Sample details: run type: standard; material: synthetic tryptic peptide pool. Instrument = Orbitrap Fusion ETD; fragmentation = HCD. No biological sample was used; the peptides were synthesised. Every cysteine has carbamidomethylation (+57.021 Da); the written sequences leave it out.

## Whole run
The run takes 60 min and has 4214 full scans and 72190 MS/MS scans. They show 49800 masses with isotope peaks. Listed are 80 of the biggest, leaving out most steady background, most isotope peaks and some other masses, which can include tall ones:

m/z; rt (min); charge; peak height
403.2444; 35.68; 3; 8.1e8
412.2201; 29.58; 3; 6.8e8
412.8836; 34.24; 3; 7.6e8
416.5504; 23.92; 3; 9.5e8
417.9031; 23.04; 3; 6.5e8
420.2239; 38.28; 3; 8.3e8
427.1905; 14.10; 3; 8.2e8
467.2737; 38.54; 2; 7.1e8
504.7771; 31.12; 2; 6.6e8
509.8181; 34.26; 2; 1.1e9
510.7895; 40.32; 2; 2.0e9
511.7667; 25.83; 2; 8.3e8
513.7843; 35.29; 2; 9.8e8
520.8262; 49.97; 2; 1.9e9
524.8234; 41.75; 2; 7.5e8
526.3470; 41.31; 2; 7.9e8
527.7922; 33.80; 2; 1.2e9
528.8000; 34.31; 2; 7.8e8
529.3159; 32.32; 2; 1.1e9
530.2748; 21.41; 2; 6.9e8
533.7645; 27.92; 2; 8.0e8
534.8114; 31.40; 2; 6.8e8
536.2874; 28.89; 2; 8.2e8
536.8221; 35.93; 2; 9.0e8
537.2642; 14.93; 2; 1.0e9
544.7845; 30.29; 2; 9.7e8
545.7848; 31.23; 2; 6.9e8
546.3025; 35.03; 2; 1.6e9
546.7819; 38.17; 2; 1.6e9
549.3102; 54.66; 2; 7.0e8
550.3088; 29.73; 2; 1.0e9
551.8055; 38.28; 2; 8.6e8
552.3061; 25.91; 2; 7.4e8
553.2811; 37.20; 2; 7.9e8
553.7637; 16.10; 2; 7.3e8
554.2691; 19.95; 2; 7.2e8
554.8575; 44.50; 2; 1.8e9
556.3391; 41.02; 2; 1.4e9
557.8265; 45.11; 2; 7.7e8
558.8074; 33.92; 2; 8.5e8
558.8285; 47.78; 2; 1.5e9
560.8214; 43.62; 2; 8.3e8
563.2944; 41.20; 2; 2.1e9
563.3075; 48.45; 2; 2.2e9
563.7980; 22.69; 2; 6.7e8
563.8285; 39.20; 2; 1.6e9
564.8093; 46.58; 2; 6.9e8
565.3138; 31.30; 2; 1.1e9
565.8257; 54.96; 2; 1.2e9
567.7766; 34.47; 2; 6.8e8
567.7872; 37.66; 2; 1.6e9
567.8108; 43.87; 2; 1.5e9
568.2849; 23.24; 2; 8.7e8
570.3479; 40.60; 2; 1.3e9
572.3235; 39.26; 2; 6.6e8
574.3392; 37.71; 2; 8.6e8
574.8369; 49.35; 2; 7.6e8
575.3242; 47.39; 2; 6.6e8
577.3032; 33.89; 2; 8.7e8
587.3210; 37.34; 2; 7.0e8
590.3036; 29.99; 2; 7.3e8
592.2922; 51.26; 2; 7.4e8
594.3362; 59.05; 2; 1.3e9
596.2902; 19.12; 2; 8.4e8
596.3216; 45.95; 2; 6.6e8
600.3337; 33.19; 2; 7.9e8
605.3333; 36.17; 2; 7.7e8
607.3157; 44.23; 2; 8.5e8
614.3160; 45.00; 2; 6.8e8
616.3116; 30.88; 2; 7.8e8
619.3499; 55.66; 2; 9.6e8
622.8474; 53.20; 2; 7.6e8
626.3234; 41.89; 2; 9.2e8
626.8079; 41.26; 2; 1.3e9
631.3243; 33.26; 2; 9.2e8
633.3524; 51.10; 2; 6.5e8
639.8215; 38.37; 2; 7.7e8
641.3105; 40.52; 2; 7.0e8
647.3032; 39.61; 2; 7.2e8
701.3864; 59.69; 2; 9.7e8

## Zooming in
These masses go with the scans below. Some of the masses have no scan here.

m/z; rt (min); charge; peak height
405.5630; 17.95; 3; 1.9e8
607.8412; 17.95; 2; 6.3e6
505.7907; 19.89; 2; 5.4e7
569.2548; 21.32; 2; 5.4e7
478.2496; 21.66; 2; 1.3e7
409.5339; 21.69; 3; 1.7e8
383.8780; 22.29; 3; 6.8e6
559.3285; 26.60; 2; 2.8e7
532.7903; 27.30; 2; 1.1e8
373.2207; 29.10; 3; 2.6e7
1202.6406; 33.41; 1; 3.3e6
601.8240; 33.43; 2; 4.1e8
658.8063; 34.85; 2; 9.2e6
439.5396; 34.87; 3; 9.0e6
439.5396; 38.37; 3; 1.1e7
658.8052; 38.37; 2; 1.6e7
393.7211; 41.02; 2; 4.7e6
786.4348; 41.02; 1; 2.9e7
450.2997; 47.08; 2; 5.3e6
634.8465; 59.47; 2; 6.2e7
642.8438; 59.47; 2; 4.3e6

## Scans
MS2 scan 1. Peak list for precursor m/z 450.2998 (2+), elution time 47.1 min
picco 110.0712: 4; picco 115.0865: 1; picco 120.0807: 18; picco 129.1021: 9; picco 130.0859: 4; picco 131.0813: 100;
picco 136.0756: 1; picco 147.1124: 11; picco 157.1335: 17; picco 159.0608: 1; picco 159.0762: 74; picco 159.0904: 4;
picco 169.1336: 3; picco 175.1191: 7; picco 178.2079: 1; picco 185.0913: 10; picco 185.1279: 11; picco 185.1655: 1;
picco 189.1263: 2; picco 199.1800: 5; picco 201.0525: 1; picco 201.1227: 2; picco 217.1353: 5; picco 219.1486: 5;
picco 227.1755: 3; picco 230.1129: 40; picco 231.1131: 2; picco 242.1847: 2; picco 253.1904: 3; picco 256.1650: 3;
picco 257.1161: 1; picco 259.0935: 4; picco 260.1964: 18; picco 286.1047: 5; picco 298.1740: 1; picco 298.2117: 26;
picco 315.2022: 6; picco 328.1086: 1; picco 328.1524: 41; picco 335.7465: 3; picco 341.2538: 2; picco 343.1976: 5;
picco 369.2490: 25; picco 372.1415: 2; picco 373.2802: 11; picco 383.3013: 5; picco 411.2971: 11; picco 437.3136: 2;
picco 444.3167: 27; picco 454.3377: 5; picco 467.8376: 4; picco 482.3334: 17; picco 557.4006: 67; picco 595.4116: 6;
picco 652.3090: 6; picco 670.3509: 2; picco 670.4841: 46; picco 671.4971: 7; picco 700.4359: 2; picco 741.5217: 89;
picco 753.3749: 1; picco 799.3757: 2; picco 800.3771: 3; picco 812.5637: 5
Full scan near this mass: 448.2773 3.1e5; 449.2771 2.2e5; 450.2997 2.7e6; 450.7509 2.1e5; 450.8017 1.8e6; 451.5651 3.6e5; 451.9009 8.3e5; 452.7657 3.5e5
Proposed peptide: QTILAILK, fairly high
Peaks accounted for: y1-H2O (129.1021); y1-NH3 (130.0859); y1 (147.1124); b2 (230.1129); b2 13C (231.1131); y2-H2O (242.1847); y2 (260.1964); internal ILA (298.2117); a3 (315.2022); y6^2 (335.7465); b3 (343.1976); y3 (373.2802); internal ILAI (411.2971); y4 (444.3167); y5 (557.4006); y6 (670.4841); y6 13C (671.4971)

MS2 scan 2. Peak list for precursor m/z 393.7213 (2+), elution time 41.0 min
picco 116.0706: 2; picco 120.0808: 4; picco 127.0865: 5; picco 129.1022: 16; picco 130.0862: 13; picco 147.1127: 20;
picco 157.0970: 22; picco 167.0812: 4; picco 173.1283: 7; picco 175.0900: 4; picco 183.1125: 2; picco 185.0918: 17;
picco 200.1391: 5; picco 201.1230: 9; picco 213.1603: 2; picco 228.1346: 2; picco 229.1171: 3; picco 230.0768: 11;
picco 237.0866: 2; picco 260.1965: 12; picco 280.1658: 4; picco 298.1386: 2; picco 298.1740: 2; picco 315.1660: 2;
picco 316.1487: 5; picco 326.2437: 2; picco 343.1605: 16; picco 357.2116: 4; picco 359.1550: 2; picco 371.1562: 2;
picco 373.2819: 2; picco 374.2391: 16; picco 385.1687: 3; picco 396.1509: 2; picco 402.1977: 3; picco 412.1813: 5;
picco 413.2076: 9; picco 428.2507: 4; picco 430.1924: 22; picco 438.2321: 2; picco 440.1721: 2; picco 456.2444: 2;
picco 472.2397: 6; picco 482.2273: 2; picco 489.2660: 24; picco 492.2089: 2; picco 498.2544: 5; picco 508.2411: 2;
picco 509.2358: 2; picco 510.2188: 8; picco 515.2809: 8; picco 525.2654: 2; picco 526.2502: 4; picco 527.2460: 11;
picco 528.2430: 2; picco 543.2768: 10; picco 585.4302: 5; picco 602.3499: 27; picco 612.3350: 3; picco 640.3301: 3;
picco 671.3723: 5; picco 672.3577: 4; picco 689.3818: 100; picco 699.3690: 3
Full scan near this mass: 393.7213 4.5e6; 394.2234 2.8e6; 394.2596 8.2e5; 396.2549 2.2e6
Proposed peptide: PSIDNIK, high
Peaks accounted for: y1-H2O (129.1022); y1-NH3 (130.0862); y1 (147.1127); a2 (157.0970); b2-H2O (167.0812); internal SI-CO (173.1283); internal SI-H2O (183.1125); b2 (185.0918); internal NI-CO (200.1391); internal SI (201.1230); internal NI (228.1346); internal ID (229.1171); internal DN (230.0768); y2 (260.1965); b3-H2O (280.1658); internal SID-H2O (298.1386); b3 (298.1740); internal SID (316.1487); internal IDN (343.1605); y3-NH3 (357.2116); y3 (374.2391); internal SIDN (430.1924); internal IDNI (456.2444); y4-NH3 (472.2397); y4 (489.2660); b5-H2O (509.2358); b5-NH3 (510.2188); b5 (527.2460); b5 13C (528.2430); y5 (602.3499); a6 (612.3350); b6 (640.3301); y6-H2O (671.3723); y6-NH3 (672.3577); y6 (689.3818)

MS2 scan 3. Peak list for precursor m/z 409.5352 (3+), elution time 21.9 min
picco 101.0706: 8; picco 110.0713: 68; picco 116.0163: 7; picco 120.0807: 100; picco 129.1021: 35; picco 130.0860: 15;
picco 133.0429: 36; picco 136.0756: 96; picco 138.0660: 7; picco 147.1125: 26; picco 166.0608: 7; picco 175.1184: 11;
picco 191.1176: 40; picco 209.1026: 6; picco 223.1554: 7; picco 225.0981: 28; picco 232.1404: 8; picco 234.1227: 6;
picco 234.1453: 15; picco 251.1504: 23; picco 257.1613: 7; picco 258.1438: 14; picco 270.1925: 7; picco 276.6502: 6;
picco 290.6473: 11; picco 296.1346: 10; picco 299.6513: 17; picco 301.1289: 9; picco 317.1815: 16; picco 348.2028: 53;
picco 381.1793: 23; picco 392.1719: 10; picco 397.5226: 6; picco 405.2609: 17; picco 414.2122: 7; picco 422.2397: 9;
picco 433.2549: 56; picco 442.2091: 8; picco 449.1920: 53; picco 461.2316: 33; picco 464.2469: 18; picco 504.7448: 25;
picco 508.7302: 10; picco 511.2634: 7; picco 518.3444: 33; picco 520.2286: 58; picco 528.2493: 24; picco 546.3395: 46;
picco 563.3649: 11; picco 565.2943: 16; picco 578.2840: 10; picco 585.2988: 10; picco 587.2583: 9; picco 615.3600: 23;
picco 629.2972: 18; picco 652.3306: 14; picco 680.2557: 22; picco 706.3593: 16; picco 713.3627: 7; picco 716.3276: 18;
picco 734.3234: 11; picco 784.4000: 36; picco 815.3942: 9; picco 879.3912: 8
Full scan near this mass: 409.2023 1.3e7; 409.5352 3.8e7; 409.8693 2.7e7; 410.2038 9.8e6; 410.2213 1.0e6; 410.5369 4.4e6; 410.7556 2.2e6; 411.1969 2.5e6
Proposed peptide: RLYICAGCGR as its M+1 isotope, fairly high
Peaks accounted for: immonium C(cam) (133.0429); immonium Y (136.0756); y1 (175.1184); y4^2 (225.0981); y2 (232.1404); b2 (270.1925); y3 (392.1719); a3 (405.2609); b3 (433.2549); y4 (449.1920); a4 (518.3444); y5 (520.2286); b4 (546.3395); y6 (680.2557)
Likely co-fragmented peptide: AFSHAQYFQK, 3+, precursor 409.54. Ions: y1 (147.1125); y3 (422.2397); y4 (585.2988); y5 (713.3627); y6 (784.4000)

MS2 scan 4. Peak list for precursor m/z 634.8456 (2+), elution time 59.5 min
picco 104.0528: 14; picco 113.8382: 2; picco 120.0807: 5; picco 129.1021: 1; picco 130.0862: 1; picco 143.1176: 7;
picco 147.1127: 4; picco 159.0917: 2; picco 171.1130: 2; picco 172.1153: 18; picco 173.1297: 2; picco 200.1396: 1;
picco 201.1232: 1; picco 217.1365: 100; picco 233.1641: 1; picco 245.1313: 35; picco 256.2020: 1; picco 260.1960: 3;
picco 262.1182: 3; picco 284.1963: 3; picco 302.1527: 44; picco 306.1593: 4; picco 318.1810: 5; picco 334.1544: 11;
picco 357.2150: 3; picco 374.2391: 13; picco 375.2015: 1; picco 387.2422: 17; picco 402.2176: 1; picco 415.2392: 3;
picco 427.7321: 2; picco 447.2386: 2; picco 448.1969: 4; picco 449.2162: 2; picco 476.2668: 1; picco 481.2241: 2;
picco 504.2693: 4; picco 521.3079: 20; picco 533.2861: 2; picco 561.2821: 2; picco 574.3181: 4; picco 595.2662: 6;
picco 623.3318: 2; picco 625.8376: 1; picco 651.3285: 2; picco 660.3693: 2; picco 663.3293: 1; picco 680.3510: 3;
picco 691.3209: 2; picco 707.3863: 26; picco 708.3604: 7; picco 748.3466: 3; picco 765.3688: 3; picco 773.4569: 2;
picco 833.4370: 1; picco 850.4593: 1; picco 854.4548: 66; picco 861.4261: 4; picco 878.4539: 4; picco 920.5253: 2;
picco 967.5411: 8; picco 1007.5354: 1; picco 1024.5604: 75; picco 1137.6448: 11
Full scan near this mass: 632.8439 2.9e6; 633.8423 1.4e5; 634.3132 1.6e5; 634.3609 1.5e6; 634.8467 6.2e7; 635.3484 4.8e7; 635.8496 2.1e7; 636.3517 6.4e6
Proposed peptide: MLGIFWFNIK, high
Peaks accounted for: immonium M (104.0528); immonium F (120.0807); y1-H2O (129.1021); y1-NH3 (130.0862); internal LG-CO (143.1176); y1 (147.1127); immonium W (159.0917); internal LG (171.1130); a2 (217.1365); b2 (245.1313); y2 (260.1960); internal FN (262.1182); internal LGI (284.1963); b3 (302.1527); internal FW-CO (306.1593); internal GIF (318.1810); internal FW (334.1544); y3-NH3 (357.2150); y3 (374.2391); internal FNI (375.2015); a4 (387.2422); b4 (415.2392); y6^2 (427.7321); internal IFW (447.2386); internal WFN (448.1969); internal FWF (481.2241); y4 (521.3079); internal WFNI (561.2821); internal FWFN (595.2662); precursor-H2O^2 (625.8376); y5 (707.3863); y6 (854.4548); y7 (967.5411); y8-NH3 (1007.5354); y8 (1024.5604); y9 (1137.6448)

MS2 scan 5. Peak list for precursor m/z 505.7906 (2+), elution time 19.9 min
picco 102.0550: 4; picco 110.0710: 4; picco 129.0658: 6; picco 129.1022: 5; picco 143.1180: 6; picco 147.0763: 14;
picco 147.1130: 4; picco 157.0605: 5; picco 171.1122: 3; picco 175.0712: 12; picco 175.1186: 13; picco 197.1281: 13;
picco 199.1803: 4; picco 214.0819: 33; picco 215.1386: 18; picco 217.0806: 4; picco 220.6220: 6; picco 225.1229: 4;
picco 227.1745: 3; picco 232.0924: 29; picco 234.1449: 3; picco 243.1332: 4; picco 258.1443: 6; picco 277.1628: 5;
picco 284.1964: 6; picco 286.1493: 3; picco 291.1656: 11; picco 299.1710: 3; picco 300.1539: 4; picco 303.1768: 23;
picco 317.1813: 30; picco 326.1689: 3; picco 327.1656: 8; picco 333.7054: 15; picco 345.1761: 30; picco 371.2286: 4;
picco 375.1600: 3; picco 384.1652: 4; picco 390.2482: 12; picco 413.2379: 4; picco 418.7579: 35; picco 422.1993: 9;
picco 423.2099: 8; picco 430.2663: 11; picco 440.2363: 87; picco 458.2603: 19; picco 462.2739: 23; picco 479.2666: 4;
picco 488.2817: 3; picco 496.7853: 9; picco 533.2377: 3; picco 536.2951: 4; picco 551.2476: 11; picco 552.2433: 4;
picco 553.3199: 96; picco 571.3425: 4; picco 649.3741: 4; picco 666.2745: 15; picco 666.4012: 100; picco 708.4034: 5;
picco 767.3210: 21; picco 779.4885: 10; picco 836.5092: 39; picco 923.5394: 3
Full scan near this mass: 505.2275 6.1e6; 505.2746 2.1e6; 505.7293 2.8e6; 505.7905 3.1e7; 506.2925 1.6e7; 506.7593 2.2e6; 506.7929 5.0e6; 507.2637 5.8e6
Proposed peptide: SSGLLIHQR, high
Peaks accounted for: immonium H (110.0710); internal GL-CO (143.1180); a2 (147.0763); b2-H2O (157.0605); internal GL (171.1122); b2 (175.0712); y1 (175.1186); internal LL-CO (199.1803); b3-H2O (214.0819); internal LL (227.1745); b3 (232.0924); internal SGL (258.1443); y4^2 (277.1628); internal GLL (284.1964); y2-NH3 (286.1493); y2 (303.1768); a4 (317.1813); b4-H2O (327.1656); y5^2 (333.7054); b4 (345.1761); internal SGLL (371.2286); y6^2 (390.2482); y7^2 (418.7579); y3-NH3 (423.2099); a5 (430.2663); y3 (440.2363); b5 (458.2603); y8^2 (462.2739); precursor-H2O^2 (496.7853); y4-NH3 (536.2951); y4 (553.3199); b6 (571.3425); y5-NH3 (649.3741); y5 (666.4012); b7 (708.4034); y6 (779.4885); y7 (836.5092); y8 (923.5394)

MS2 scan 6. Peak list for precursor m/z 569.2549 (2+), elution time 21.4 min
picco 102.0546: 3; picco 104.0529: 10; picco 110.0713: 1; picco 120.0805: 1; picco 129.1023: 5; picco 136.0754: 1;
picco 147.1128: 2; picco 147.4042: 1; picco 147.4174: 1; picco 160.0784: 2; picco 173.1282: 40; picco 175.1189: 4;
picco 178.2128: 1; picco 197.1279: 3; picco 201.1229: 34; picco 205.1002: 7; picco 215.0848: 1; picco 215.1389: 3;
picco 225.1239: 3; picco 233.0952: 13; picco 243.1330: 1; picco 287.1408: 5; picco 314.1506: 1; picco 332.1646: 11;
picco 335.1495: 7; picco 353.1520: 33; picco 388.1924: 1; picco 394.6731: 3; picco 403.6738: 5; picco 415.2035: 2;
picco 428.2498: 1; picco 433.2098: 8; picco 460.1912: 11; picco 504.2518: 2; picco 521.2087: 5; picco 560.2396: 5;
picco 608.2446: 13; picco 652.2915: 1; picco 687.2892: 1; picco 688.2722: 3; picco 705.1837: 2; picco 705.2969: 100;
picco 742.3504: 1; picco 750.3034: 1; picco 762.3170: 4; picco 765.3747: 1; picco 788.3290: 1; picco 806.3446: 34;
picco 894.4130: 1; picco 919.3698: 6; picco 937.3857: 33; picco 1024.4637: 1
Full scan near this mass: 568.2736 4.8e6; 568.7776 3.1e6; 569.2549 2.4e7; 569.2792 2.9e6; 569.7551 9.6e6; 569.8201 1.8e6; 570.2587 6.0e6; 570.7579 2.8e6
Proposed peptide: SLMTPSGECR, high
Peaks accounted for: immonium E (102.0546); immonium M (104.0529); a2 (173.1282); y1 (175.1189); b2 (201.1229); internal MT-CO (205.1002); internal MT-H2O (215.0848); internal MT (233.0952); b3-H2O (314.1506); b3 (332.1646); y2 (335.1495); y6^2 (353.1520); y7-H2O^2 (394.6731); y7^2 (403.6738); b4-H2O (415.2035); b4 (433.2098); y8-H2O^2 (460.1912); y4 (521.2087); y5 (608.2446); y6-H2O (687.2892); y6-NH3 (688.2722); y6 (705.2969); y7-H2O (788.3290); y7 (806.3446); y8-H2O (919.3698); y8 (937.3857)

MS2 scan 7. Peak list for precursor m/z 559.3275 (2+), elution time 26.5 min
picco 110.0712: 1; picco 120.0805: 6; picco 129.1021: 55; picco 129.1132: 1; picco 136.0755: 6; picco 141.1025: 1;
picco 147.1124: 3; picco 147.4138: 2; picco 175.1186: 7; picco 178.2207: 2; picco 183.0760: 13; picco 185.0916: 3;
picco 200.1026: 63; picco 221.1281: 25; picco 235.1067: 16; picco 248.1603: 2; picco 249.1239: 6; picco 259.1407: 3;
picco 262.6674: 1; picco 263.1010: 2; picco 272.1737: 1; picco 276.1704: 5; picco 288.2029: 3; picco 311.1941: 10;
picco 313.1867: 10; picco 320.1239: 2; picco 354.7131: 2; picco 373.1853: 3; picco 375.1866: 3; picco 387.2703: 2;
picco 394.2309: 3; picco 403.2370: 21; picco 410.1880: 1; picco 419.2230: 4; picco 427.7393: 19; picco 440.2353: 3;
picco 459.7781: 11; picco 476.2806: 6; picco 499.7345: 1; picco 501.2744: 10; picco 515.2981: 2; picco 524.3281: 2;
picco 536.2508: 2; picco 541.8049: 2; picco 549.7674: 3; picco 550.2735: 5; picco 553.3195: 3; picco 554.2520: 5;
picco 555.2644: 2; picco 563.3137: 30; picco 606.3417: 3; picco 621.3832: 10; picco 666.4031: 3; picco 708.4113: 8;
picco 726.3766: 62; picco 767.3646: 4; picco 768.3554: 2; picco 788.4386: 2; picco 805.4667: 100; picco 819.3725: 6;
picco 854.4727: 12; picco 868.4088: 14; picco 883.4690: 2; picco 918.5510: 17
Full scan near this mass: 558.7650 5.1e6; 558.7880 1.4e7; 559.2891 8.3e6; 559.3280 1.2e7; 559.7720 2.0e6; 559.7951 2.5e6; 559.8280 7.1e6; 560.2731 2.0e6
Proposed peptide: AQLPSPHVLR, high
Peaks accounted for: immonium H (110.0712); immonium R (129.1132); y1 (175.1186); b2-NH3 (183.0760); internal PS (185.0916); b2 (200.1026); y2 (288.2029); y5^2 (311.1941); b3 (313.1867); y6^2 (354.7131); y3 (387.2703); y7-H2O^2 (394.2309); y7^2 (403.2370); y8^2 (459.7781); y9-NH3^2 (515.2981); y4 (524.3281); y5 (621.3832); y6 (708.4113); y7-NH3 (788.4386); y7 (805.4667); y8 (918.5510)

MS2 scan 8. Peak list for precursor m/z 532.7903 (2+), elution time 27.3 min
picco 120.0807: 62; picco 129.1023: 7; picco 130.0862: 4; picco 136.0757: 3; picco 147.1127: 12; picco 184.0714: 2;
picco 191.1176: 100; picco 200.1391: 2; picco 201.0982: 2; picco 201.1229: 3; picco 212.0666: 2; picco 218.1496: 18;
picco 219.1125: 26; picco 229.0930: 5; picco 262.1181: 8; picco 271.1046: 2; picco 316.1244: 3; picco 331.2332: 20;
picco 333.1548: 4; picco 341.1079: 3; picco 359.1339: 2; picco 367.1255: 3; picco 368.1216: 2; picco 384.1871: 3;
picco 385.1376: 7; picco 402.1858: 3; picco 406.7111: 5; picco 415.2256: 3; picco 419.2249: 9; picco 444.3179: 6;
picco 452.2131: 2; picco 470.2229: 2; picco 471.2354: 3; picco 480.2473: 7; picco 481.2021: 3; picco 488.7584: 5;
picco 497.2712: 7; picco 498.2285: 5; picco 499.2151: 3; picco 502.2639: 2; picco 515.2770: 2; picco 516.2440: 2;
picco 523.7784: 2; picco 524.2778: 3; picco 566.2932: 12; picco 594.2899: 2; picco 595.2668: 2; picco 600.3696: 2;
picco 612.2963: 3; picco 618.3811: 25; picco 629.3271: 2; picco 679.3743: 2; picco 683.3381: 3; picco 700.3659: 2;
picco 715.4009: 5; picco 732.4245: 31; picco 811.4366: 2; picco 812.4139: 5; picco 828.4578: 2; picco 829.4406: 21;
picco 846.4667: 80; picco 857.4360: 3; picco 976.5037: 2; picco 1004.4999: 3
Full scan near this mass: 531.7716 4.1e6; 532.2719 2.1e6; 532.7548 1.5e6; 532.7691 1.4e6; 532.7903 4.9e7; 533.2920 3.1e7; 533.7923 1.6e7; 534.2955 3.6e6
Proposed peptide: AFNNSSILAK, high
Peaks accounted for: immonium F (120.0807); y1-H2O (129.1023); y1-NH3 (130.0862); y1 (147.1127); a2 (191.1176); y2-H2O (200.1391); internal NN-CO (201.0982); y2-NH3 (201.1229); y2 (218.1496); b2 (219.1125); internal NN (229.0930); internal FN (262.1181); internal NNS (316.1244); y3 (331.2332); b3 (333.1548); y8-NH3^2 (415.2256); y4 (444.3179); y9-NH3^2 (488.7584); y9^2 (497.2712); precursor-NH3^2 (524.2778); y6-H2O (600.3696); y6 (618.3811); y7-NH3 (715.4009); y7 (732.4245); y8-H2O (828.4578); y8 (846.4667); y9-NH3 (976.5037)

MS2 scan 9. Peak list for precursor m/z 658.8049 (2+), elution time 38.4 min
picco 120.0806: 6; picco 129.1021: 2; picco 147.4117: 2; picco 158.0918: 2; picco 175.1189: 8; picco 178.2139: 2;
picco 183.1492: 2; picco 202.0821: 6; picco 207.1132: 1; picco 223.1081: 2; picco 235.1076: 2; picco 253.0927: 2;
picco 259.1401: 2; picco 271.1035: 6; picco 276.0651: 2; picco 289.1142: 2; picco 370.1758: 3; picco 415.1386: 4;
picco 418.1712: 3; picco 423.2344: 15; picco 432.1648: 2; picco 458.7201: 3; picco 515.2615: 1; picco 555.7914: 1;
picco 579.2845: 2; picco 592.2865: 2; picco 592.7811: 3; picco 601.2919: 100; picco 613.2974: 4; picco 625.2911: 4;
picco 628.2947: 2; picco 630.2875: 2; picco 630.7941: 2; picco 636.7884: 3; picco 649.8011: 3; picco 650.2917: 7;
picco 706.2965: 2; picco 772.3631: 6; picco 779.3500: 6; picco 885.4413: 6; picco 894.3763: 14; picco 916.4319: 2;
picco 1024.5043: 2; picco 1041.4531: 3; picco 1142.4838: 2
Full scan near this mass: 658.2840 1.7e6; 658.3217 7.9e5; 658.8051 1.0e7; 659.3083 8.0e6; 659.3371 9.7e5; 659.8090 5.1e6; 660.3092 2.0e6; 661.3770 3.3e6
Proposed peptide: DCRLFSDFTR, high
Peaks accounted for: immonium F (120.0806); y1-NH3 (158.0918); y1 (175.1189); internal FS-CO (207.1132); internal FS (235.1076); y2-NH3 (259.1401); b2 (276.0651); b3-NH3 (415.1386); y3 (423.2344); b3 (432.1648); y9-H2O^2 (592.2865); y9-NH3^2 (592.7811); y9^2 (601.2919); y5 (625.2911); precursor-H2O^2 (649.8011); precursor-NH3^2 (650.2917); y6 (772.3631); b6 (779.3500); y7 (885.4413); b7 (894.3763); b8 (1041.4531); b9 (1142.4838)

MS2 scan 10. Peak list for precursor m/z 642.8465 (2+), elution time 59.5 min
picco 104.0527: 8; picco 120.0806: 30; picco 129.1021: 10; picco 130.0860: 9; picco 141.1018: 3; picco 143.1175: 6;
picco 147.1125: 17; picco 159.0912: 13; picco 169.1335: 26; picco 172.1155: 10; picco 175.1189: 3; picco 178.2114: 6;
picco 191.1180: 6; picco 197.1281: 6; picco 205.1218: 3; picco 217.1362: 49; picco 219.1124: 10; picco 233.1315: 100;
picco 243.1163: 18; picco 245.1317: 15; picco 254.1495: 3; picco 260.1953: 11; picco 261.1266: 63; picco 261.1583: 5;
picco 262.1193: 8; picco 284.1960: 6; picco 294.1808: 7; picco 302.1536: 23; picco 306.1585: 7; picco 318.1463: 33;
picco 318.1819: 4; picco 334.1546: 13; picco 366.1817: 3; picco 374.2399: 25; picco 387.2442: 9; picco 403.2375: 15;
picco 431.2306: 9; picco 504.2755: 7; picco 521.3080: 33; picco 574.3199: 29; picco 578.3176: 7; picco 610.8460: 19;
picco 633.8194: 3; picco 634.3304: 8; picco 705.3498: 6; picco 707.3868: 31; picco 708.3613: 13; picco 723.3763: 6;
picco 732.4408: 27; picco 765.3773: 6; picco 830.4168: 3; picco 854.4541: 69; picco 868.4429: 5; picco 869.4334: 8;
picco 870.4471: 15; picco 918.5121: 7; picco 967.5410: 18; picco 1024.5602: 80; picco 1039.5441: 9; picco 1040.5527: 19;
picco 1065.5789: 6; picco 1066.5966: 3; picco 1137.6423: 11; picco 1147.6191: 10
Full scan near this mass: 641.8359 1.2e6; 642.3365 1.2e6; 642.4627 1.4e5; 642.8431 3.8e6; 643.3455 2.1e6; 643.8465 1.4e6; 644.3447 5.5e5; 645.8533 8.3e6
Compared with scan 4, the neutral mass is about 16.00 Da heavier. Shared peaks include that scan's y2, y3, y4, y5, y6, y7, y8 and y9. Shifted by that mass: that scan's b2 to 261.1266, b3 to 318.1463, b4 to 431.2306.
Proposed peptide: M[Oxidation]LGIFWFNIK, high
Peaks accounted for: immonium M (104.0527); immonium F (120.0806); y1-H2O (129.1021); y1-NH3 (130.0860); y1 (147.1125); immonium W (159.0912); b2-CH4SO (197.1281); a2 (233.1315); b2-H2O (243.1163); b3-CH4SO (254.1495); y2 (260.1953); b2 (261.1266); internal IF (261.1583); internal FN (262.1193); internal LGI (284.1960); internal FW-CO (306.1585); b3 (318.1463); internal GIF (318.1819); internal FW (334.1546); y3 (374.2399); a4 (403.2375); b4 (431.2306); y4-NH3 (504.2755); y4 (521.3080); precursor-CH4SO^2 (610.8460); precursor-NH3^2 (634.3304); y5 (707.3868); y6 (854.4541); y7 (967.5410); y8 (1024.5602); y9 (1137.6423)
Likely co-fragmented peptide: AFFWPSFLLR, 2+, precursor 642.35. Ions: y1 (175.1189); b2 (219.1124); b3 (366.1817); y6 (732.4408); y7 (918.5121); y8 (1065.5789)

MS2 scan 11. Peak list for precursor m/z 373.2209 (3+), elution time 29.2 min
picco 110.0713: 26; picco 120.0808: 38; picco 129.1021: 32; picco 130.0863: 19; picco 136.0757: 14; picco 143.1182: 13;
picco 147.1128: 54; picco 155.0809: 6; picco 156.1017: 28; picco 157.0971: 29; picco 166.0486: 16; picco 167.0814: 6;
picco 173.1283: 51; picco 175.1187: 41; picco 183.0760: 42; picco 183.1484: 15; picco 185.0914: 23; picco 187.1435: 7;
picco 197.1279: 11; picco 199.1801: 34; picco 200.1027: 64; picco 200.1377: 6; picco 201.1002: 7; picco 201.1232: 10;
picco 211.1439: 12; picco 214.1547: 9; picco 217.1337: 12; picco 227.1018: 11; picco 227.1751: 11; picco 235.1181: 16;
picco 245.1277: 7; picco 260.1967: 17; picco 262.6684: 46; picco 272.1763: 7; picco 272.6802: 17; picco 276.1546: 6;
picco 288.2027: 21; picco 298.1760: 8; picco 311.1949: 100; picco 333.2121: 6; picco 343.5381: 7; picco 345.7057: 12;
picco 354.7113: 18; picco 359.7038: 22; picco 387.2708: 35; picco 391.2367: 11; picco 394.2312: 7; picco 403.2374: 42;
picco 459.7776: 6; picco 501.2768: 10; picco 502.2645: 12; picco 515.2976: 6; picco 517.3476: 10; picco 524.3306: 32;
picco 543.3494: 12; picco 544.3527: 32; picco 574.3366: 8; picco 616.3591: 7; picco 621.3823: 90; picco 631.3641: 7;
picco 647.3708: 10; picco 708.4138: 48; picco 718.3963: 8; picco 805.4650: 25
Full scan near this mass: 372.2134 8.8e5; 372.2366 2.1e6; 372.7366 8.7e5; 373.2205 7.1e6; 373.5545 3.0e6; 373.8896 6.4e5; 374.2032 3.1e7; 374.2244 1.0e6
The same neutral mass as scan 7, at another charge, but 3 min later. Shared peaks include scan 7's y4, y5, y5^2, y6, y6^2, y7, y7^2 and y8^2.
Proposed peptide: AQLPSPHVLR, high
Peaks accounted for: immonium H (110.0713); internal PS-CO (157.0971); internal PS-H2O (167.0814); y1 (175.1187); b2-NH3 (183.0760); internal LP-CO (183.1484); internal PS (185.0914); b2 (200.1027); internal LP (211.1439); internal PH (235.1181); y4^2 (262.6684); y2 (288.2027); internal LPS (298.1760); y5^2 (311.1949); y6-H2O^2 (345.7057); y6^2 (354.7113); y3 (387.2708); y7-H2O^2 (394.2312); y7^2 (403.2374); y8^2 (459.7776); y9-NH3^2 (515.2976); y4 (524.3306); y5 (621.3823); internal PSPHVL (631.3641); y6 (708.4138); y7 (805.4650)

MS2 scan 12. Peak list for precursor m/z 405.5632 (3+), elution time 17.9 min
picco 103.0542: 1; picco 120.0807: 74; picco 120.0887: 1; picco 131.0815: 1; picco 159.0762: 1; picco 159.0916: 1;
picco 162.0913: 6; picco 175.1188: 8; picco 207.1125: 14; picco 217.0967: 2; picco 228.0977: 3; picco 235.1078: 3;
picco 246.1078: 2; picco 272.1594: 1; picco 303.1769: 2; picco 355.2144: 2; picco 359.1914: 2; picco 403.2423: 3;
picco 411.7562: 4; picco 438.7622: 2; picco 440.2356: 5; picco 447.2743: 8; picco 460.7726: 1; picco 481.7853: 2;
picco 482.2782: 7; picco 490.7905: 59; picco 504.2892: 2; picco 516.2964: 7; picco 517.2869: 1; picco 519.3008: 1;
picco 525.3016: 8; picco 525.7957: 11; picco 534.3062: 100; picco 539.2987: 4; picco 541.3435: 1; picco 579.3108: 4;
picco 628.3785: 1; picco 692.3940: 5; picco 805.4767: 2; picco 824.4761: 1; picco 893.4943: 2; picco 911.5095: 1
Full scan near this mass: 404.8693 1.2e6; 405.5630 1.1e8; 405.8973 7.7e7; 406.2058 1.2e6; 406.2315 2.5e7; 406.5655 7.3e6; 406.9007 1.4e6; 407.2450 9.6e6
Proposed peptide: FSSALIRHQR, high
Peaks accounted for: immonium F (120.0807); internal SA-CO (131.0815); internal SA (159.0762); y1 (175.1188); a2 (207.1125); b2-H2O (217.0967); internal SSA-H2O (228.0977); b2 (235.1078); internal SSA (246.1078); internal SAL (272.1594); y2 (303.1769); y5^2 (355.2144); internal SSAL (359.1914); y6-NH3^2 (403.2423); y6^2 (411.7562); y7-NH3^2 (438.7622); y3 (440.2356); y7^2 (447.2743); y8-H2O^2 (481.7853); y8-NH3^2 (482.2782); y8^2 (490.7905); y9-H2O^2 (525.3016); y9-NH3^2 (525.7957); y9^2 (534.3062); y4-NH3 (579.3108); y5-NH3 (692.3940); y6-NH3 (805.4767)

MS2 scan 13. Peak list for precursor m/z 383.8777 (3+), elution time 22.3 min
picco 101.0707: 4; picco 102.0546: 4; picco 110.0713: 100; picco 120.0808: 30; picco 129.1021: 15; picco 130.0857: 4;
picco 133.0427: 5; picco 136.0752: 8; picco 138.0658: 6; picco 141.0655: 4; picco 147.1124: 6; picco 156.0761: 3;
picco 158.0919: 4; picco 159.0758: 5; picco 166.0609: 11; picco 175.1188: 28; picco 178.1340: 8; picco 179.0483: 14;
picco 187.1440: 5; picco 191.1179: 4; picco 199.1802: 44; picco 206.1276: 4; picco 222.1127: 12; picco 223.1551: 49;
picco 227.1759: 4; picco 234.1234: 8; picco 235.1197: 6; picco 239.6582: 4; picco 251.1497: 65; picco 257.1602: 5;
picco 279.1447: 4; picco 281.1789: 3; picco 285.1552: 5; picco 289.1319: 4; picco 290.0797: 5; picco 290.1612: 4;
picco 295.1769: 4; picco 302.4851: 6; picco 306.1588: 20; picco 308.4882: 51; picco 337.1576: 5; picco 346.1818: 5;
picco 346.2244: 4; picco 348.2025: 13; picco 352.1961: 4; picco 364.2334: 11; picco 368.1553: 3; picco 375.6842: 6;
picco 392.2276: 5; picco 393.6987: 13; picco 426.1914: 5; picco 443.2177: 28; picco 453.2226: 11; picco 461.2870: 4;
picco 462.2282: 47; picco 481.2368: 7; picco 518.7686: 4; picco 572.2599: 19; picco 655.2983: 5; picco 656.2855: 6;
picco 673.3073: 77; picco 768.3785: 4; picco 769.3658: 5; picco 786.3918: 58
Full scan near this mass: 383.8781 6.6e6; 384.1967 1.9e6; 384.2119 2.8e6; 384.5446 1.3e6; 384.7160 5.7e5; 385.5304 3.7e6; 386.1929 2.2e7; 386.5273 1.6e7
Proposed peptide: LIHLTEHMR, high
Peaks accounted for: immonium E (102.0546); immonium H (110.0713); y1-NH3 (158.0919); y1 (175.1188); a2 (199.1802); y3^2 (222.1127); internal IH-CO (223.1551); b2 (227.1759); internal IH (251.1497); y2-NH3 (289.1319); y2 (306.1588); y7^3 (308.4882); y5^2 (337.1576); y8^3 (346.1818); b3-H2O (346.2244); internal HLT (352.1961); b3 (364.2334); internal TEH (368.1553); y6^2 (393.6987); y3-NH3 (426.1914); y3 (443.2177); y7-H2O^2 (453.2226); y7^2 (462.2282); internal HLTE (481.2368); y8^2 (518.7686); y4 (572.2599); y5-H2O (655.2983); y5-NH3 (656.2855); y5 (673.3073); y6-H2O (768.3785); y6-NH3 (769.3658); y6 (786.3918)

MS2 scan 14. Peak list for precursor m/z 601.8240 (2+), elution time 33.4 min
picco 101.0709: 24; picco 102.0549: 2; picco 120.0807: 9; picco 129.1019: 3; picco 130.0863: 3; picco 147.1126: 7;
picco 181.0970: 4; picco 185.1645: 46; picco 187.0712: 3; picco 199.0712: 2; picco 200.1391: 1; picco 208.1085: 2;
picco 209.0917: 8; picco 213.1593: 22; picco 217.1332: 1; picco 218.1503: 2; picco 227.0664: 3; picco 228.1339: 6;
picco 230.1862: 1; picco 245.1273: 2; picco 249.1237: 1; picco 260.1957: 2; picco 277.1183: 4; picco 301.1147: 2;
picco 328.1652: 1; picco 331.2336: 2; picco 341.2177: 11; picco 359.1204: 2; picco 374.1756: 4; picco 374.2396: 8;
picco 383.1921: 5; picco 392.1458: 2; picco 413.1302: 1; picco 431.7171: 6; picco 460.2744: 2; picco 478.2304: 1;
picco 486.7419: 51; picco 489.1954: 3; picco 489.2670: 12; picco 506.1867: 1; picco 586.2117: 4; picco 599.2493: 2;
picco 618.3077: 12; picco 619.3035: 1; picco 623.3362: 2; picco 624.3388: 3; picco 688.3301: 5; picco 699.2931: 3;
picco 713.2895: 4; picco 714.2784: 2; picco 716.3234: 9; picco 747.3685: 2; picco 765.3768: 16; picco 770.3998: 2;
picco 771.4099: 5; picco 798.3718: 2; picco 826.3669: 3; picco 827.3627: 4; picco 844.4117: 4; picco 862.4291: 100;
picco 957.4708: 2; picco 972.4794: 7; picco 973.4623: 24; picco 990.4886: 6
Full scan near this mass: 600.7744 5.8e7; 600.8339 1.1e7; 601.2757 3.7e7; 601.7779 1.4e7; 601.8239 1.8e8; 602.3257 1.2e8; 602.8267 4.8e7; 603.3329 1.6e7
Proposed peptide: LVQPFEDNIK, high
Peaks accounted for: immonium Q (101.0709); immonium E (102.0549); immonium F (120.0807); y1-H2O (129.1019); y1-NH3 (130.0863); y1 (147.1126); a2 (185.1645); internal VQ-CO (200.1391); b2 (213.1593); internal PF-CO (217.1332); internal VQ (228.1339); internal PF (245.1273); internal FE-CO (249.1237); y2 (260.1957); internal FE (277.1183); b3 (341.2177); internal EDN (359.1204); internal PFE (374.1756); y3 (374.2396); y6^2 (383.1921); internal FED (392.1458); y7^2 (431.7171); y8-H2O^2 (486.7419); internal PFED (489.1954); y4 (489.2670); internal FEDN (506.1867); y5 (618.3077); y5 13C (619.3035); internal PFEDNI (716.3234); y6-H2O (747.3685); y6 (765.3768); y7-H2O (844.4117); y7 (862.4291); y8-H2O (972.4794); y8-NH3 (973.4623); y8 (990.4886)

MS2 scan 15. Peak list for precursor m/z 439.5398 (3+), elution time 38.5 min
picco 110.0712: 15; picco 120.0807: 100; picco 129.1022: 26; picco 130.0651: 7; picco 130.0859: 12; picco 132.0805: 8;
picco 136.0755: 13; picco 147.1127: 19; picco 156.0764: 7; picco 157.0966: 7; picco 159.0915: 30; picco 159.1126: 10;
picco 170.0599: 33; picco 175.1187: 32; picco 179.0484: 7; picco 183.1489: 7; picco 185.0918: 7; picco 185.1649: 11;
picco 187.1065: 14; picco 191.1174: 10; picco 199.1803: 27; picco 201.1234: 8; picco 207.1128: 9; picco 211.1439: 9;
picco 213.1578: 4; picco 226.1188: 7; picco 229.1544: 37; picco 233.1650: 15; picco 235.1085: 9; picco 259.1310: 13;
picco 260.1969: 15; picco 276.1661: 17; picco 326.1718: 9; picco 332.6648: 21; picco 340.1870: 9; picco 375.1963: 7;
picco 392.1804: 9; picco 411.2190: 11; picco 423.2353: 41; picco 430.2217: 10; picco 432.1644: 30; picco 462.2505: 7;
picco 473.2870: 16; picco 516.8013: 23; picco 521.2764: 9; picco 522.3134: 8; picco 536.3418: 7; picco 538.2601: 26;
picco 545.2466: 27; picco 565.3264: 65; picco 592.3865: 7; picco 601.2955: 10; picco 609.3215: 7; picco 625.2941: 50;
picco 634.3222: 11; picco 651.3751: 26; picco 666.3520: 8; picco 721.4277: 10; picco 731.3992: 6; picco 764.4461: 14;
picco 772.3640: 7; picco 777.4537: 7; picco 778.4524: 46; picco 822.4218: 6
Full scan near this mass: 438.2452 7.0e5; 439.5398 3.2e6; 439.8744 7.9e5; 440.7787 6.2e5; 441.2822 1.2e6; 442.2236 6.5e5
Same neutral mass as scan 9, at another charge and at about the same time. The peaks in common include scan 9's b3, y1, y3, y5, y6 and y9^2.
Proposed peptide: DCRLFSDFTR, high
Peaks accounted for: immonium F (120.0807); y1 (175.1187); y2 (276.1661); y3 (423.2353); internal CRL (430.2217); b3 (432.1644); y8^2 (521.2764); y4 (538.2601); b4 (545.2466); y9^2 (601.2955); y5 (625.2941); y6 (772.3640)

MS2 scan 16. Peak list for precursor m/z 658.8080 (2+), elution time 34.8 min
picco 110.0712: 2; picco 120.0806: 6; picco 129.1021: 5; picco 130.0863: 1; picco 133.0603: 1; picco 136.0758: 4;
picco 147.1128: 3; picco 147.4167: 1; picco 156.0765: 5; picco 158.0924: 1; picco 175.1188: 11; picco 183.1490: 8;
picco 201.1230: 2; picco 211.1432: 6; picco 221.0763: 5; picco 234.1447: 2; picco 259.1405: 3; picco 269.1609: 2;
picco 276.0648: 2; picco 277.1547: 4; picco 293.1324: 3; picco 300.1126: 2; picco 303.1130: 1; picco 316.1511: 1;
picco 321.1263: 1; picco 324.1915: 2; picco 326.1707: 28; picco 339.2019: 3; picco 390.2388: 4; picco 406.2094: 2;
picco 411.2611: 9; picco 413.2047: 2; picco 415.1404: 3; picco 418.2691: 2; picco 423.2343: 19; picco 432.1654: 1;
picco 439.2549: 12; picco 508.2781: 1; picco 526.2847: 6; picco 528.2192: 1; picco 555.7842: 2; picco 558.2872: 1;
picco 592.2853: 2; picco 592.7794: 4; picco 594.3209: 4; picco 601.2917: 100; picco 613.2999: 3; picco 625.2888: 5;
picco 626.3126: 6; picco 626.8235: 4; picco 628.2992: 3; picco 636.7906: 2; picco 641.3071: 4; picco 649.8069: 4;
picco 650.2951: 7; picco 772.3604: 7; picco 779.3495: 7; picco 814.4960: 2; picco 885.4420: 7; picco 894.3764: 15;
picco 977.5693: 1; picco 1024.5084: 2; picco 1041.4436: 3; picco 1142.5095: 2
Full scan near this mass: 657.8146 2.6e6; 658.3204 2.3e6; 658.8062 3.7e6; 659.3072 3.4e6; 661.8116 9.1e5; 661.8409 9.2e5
Same neutral mass as scan 15, at another charge, but 4 min earlier. The peaks in common include that scan's b3, y1, y3, y5, y6 and y9^2.
Proposed peptide: DCRLFSDFTR, high
Peaks accounted for: immonium F (120.0806); y1-NH3 (158.0924); y1 (175.1188); y2-NH3 (259.1405); b2 (276.0648); y3-NH3 (406.2094); b3-NH3 (415.1404); y3 (423.2343); b3 (432.1654); b4-NH3 (528.2192); y9-H2O^2 (592.2853); y9-NH3^2 (592.7794); y9^2 (601.2917); y5 (625.2888); precursor-NH3^2 (650.2951); y6 (772.3604); b6 (779.3495); y7 (885.4420); b7 (894.3764); b8 (1041.4436)

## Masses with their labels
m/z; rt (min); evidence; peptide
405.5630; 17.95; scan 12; FSSALIRHQR
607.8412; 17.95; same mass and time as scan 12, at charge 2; FSSALIRHQR
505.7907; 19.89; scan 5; SSGLLIHQR
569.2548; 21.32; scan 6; SLMTPSGECR
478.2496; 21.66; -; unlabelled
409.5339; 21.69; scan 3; RLYICAGCGR as its M+1 isotope
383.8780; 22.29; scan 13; LIHLTEHMR
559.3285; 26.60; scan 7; AQLPSPHVLR
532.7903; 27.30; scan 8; AFNNSSILAK
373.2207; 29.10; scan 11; AQLPSPHVLR
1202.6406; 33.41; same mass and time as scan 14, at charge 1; LVQPFEDNIK
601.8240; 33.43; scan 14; LVQPFEDNIK
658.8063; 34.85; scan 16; DCRLFSDFTR
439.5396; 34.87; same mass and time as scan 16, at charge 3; DCRLFSDFTR
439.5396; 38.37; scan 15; DCRLFSDFTR
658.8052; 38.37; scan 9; DCRLFSDFTR
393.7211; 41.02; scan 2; PSIDNIK
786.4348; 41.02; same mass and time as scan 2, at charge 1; PSIDNIK
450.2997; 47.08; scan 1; QTILAILK
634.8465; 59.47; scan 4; MLGIFWFNIK
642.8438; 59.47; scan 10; M[Oxidation]LGIFWFNIK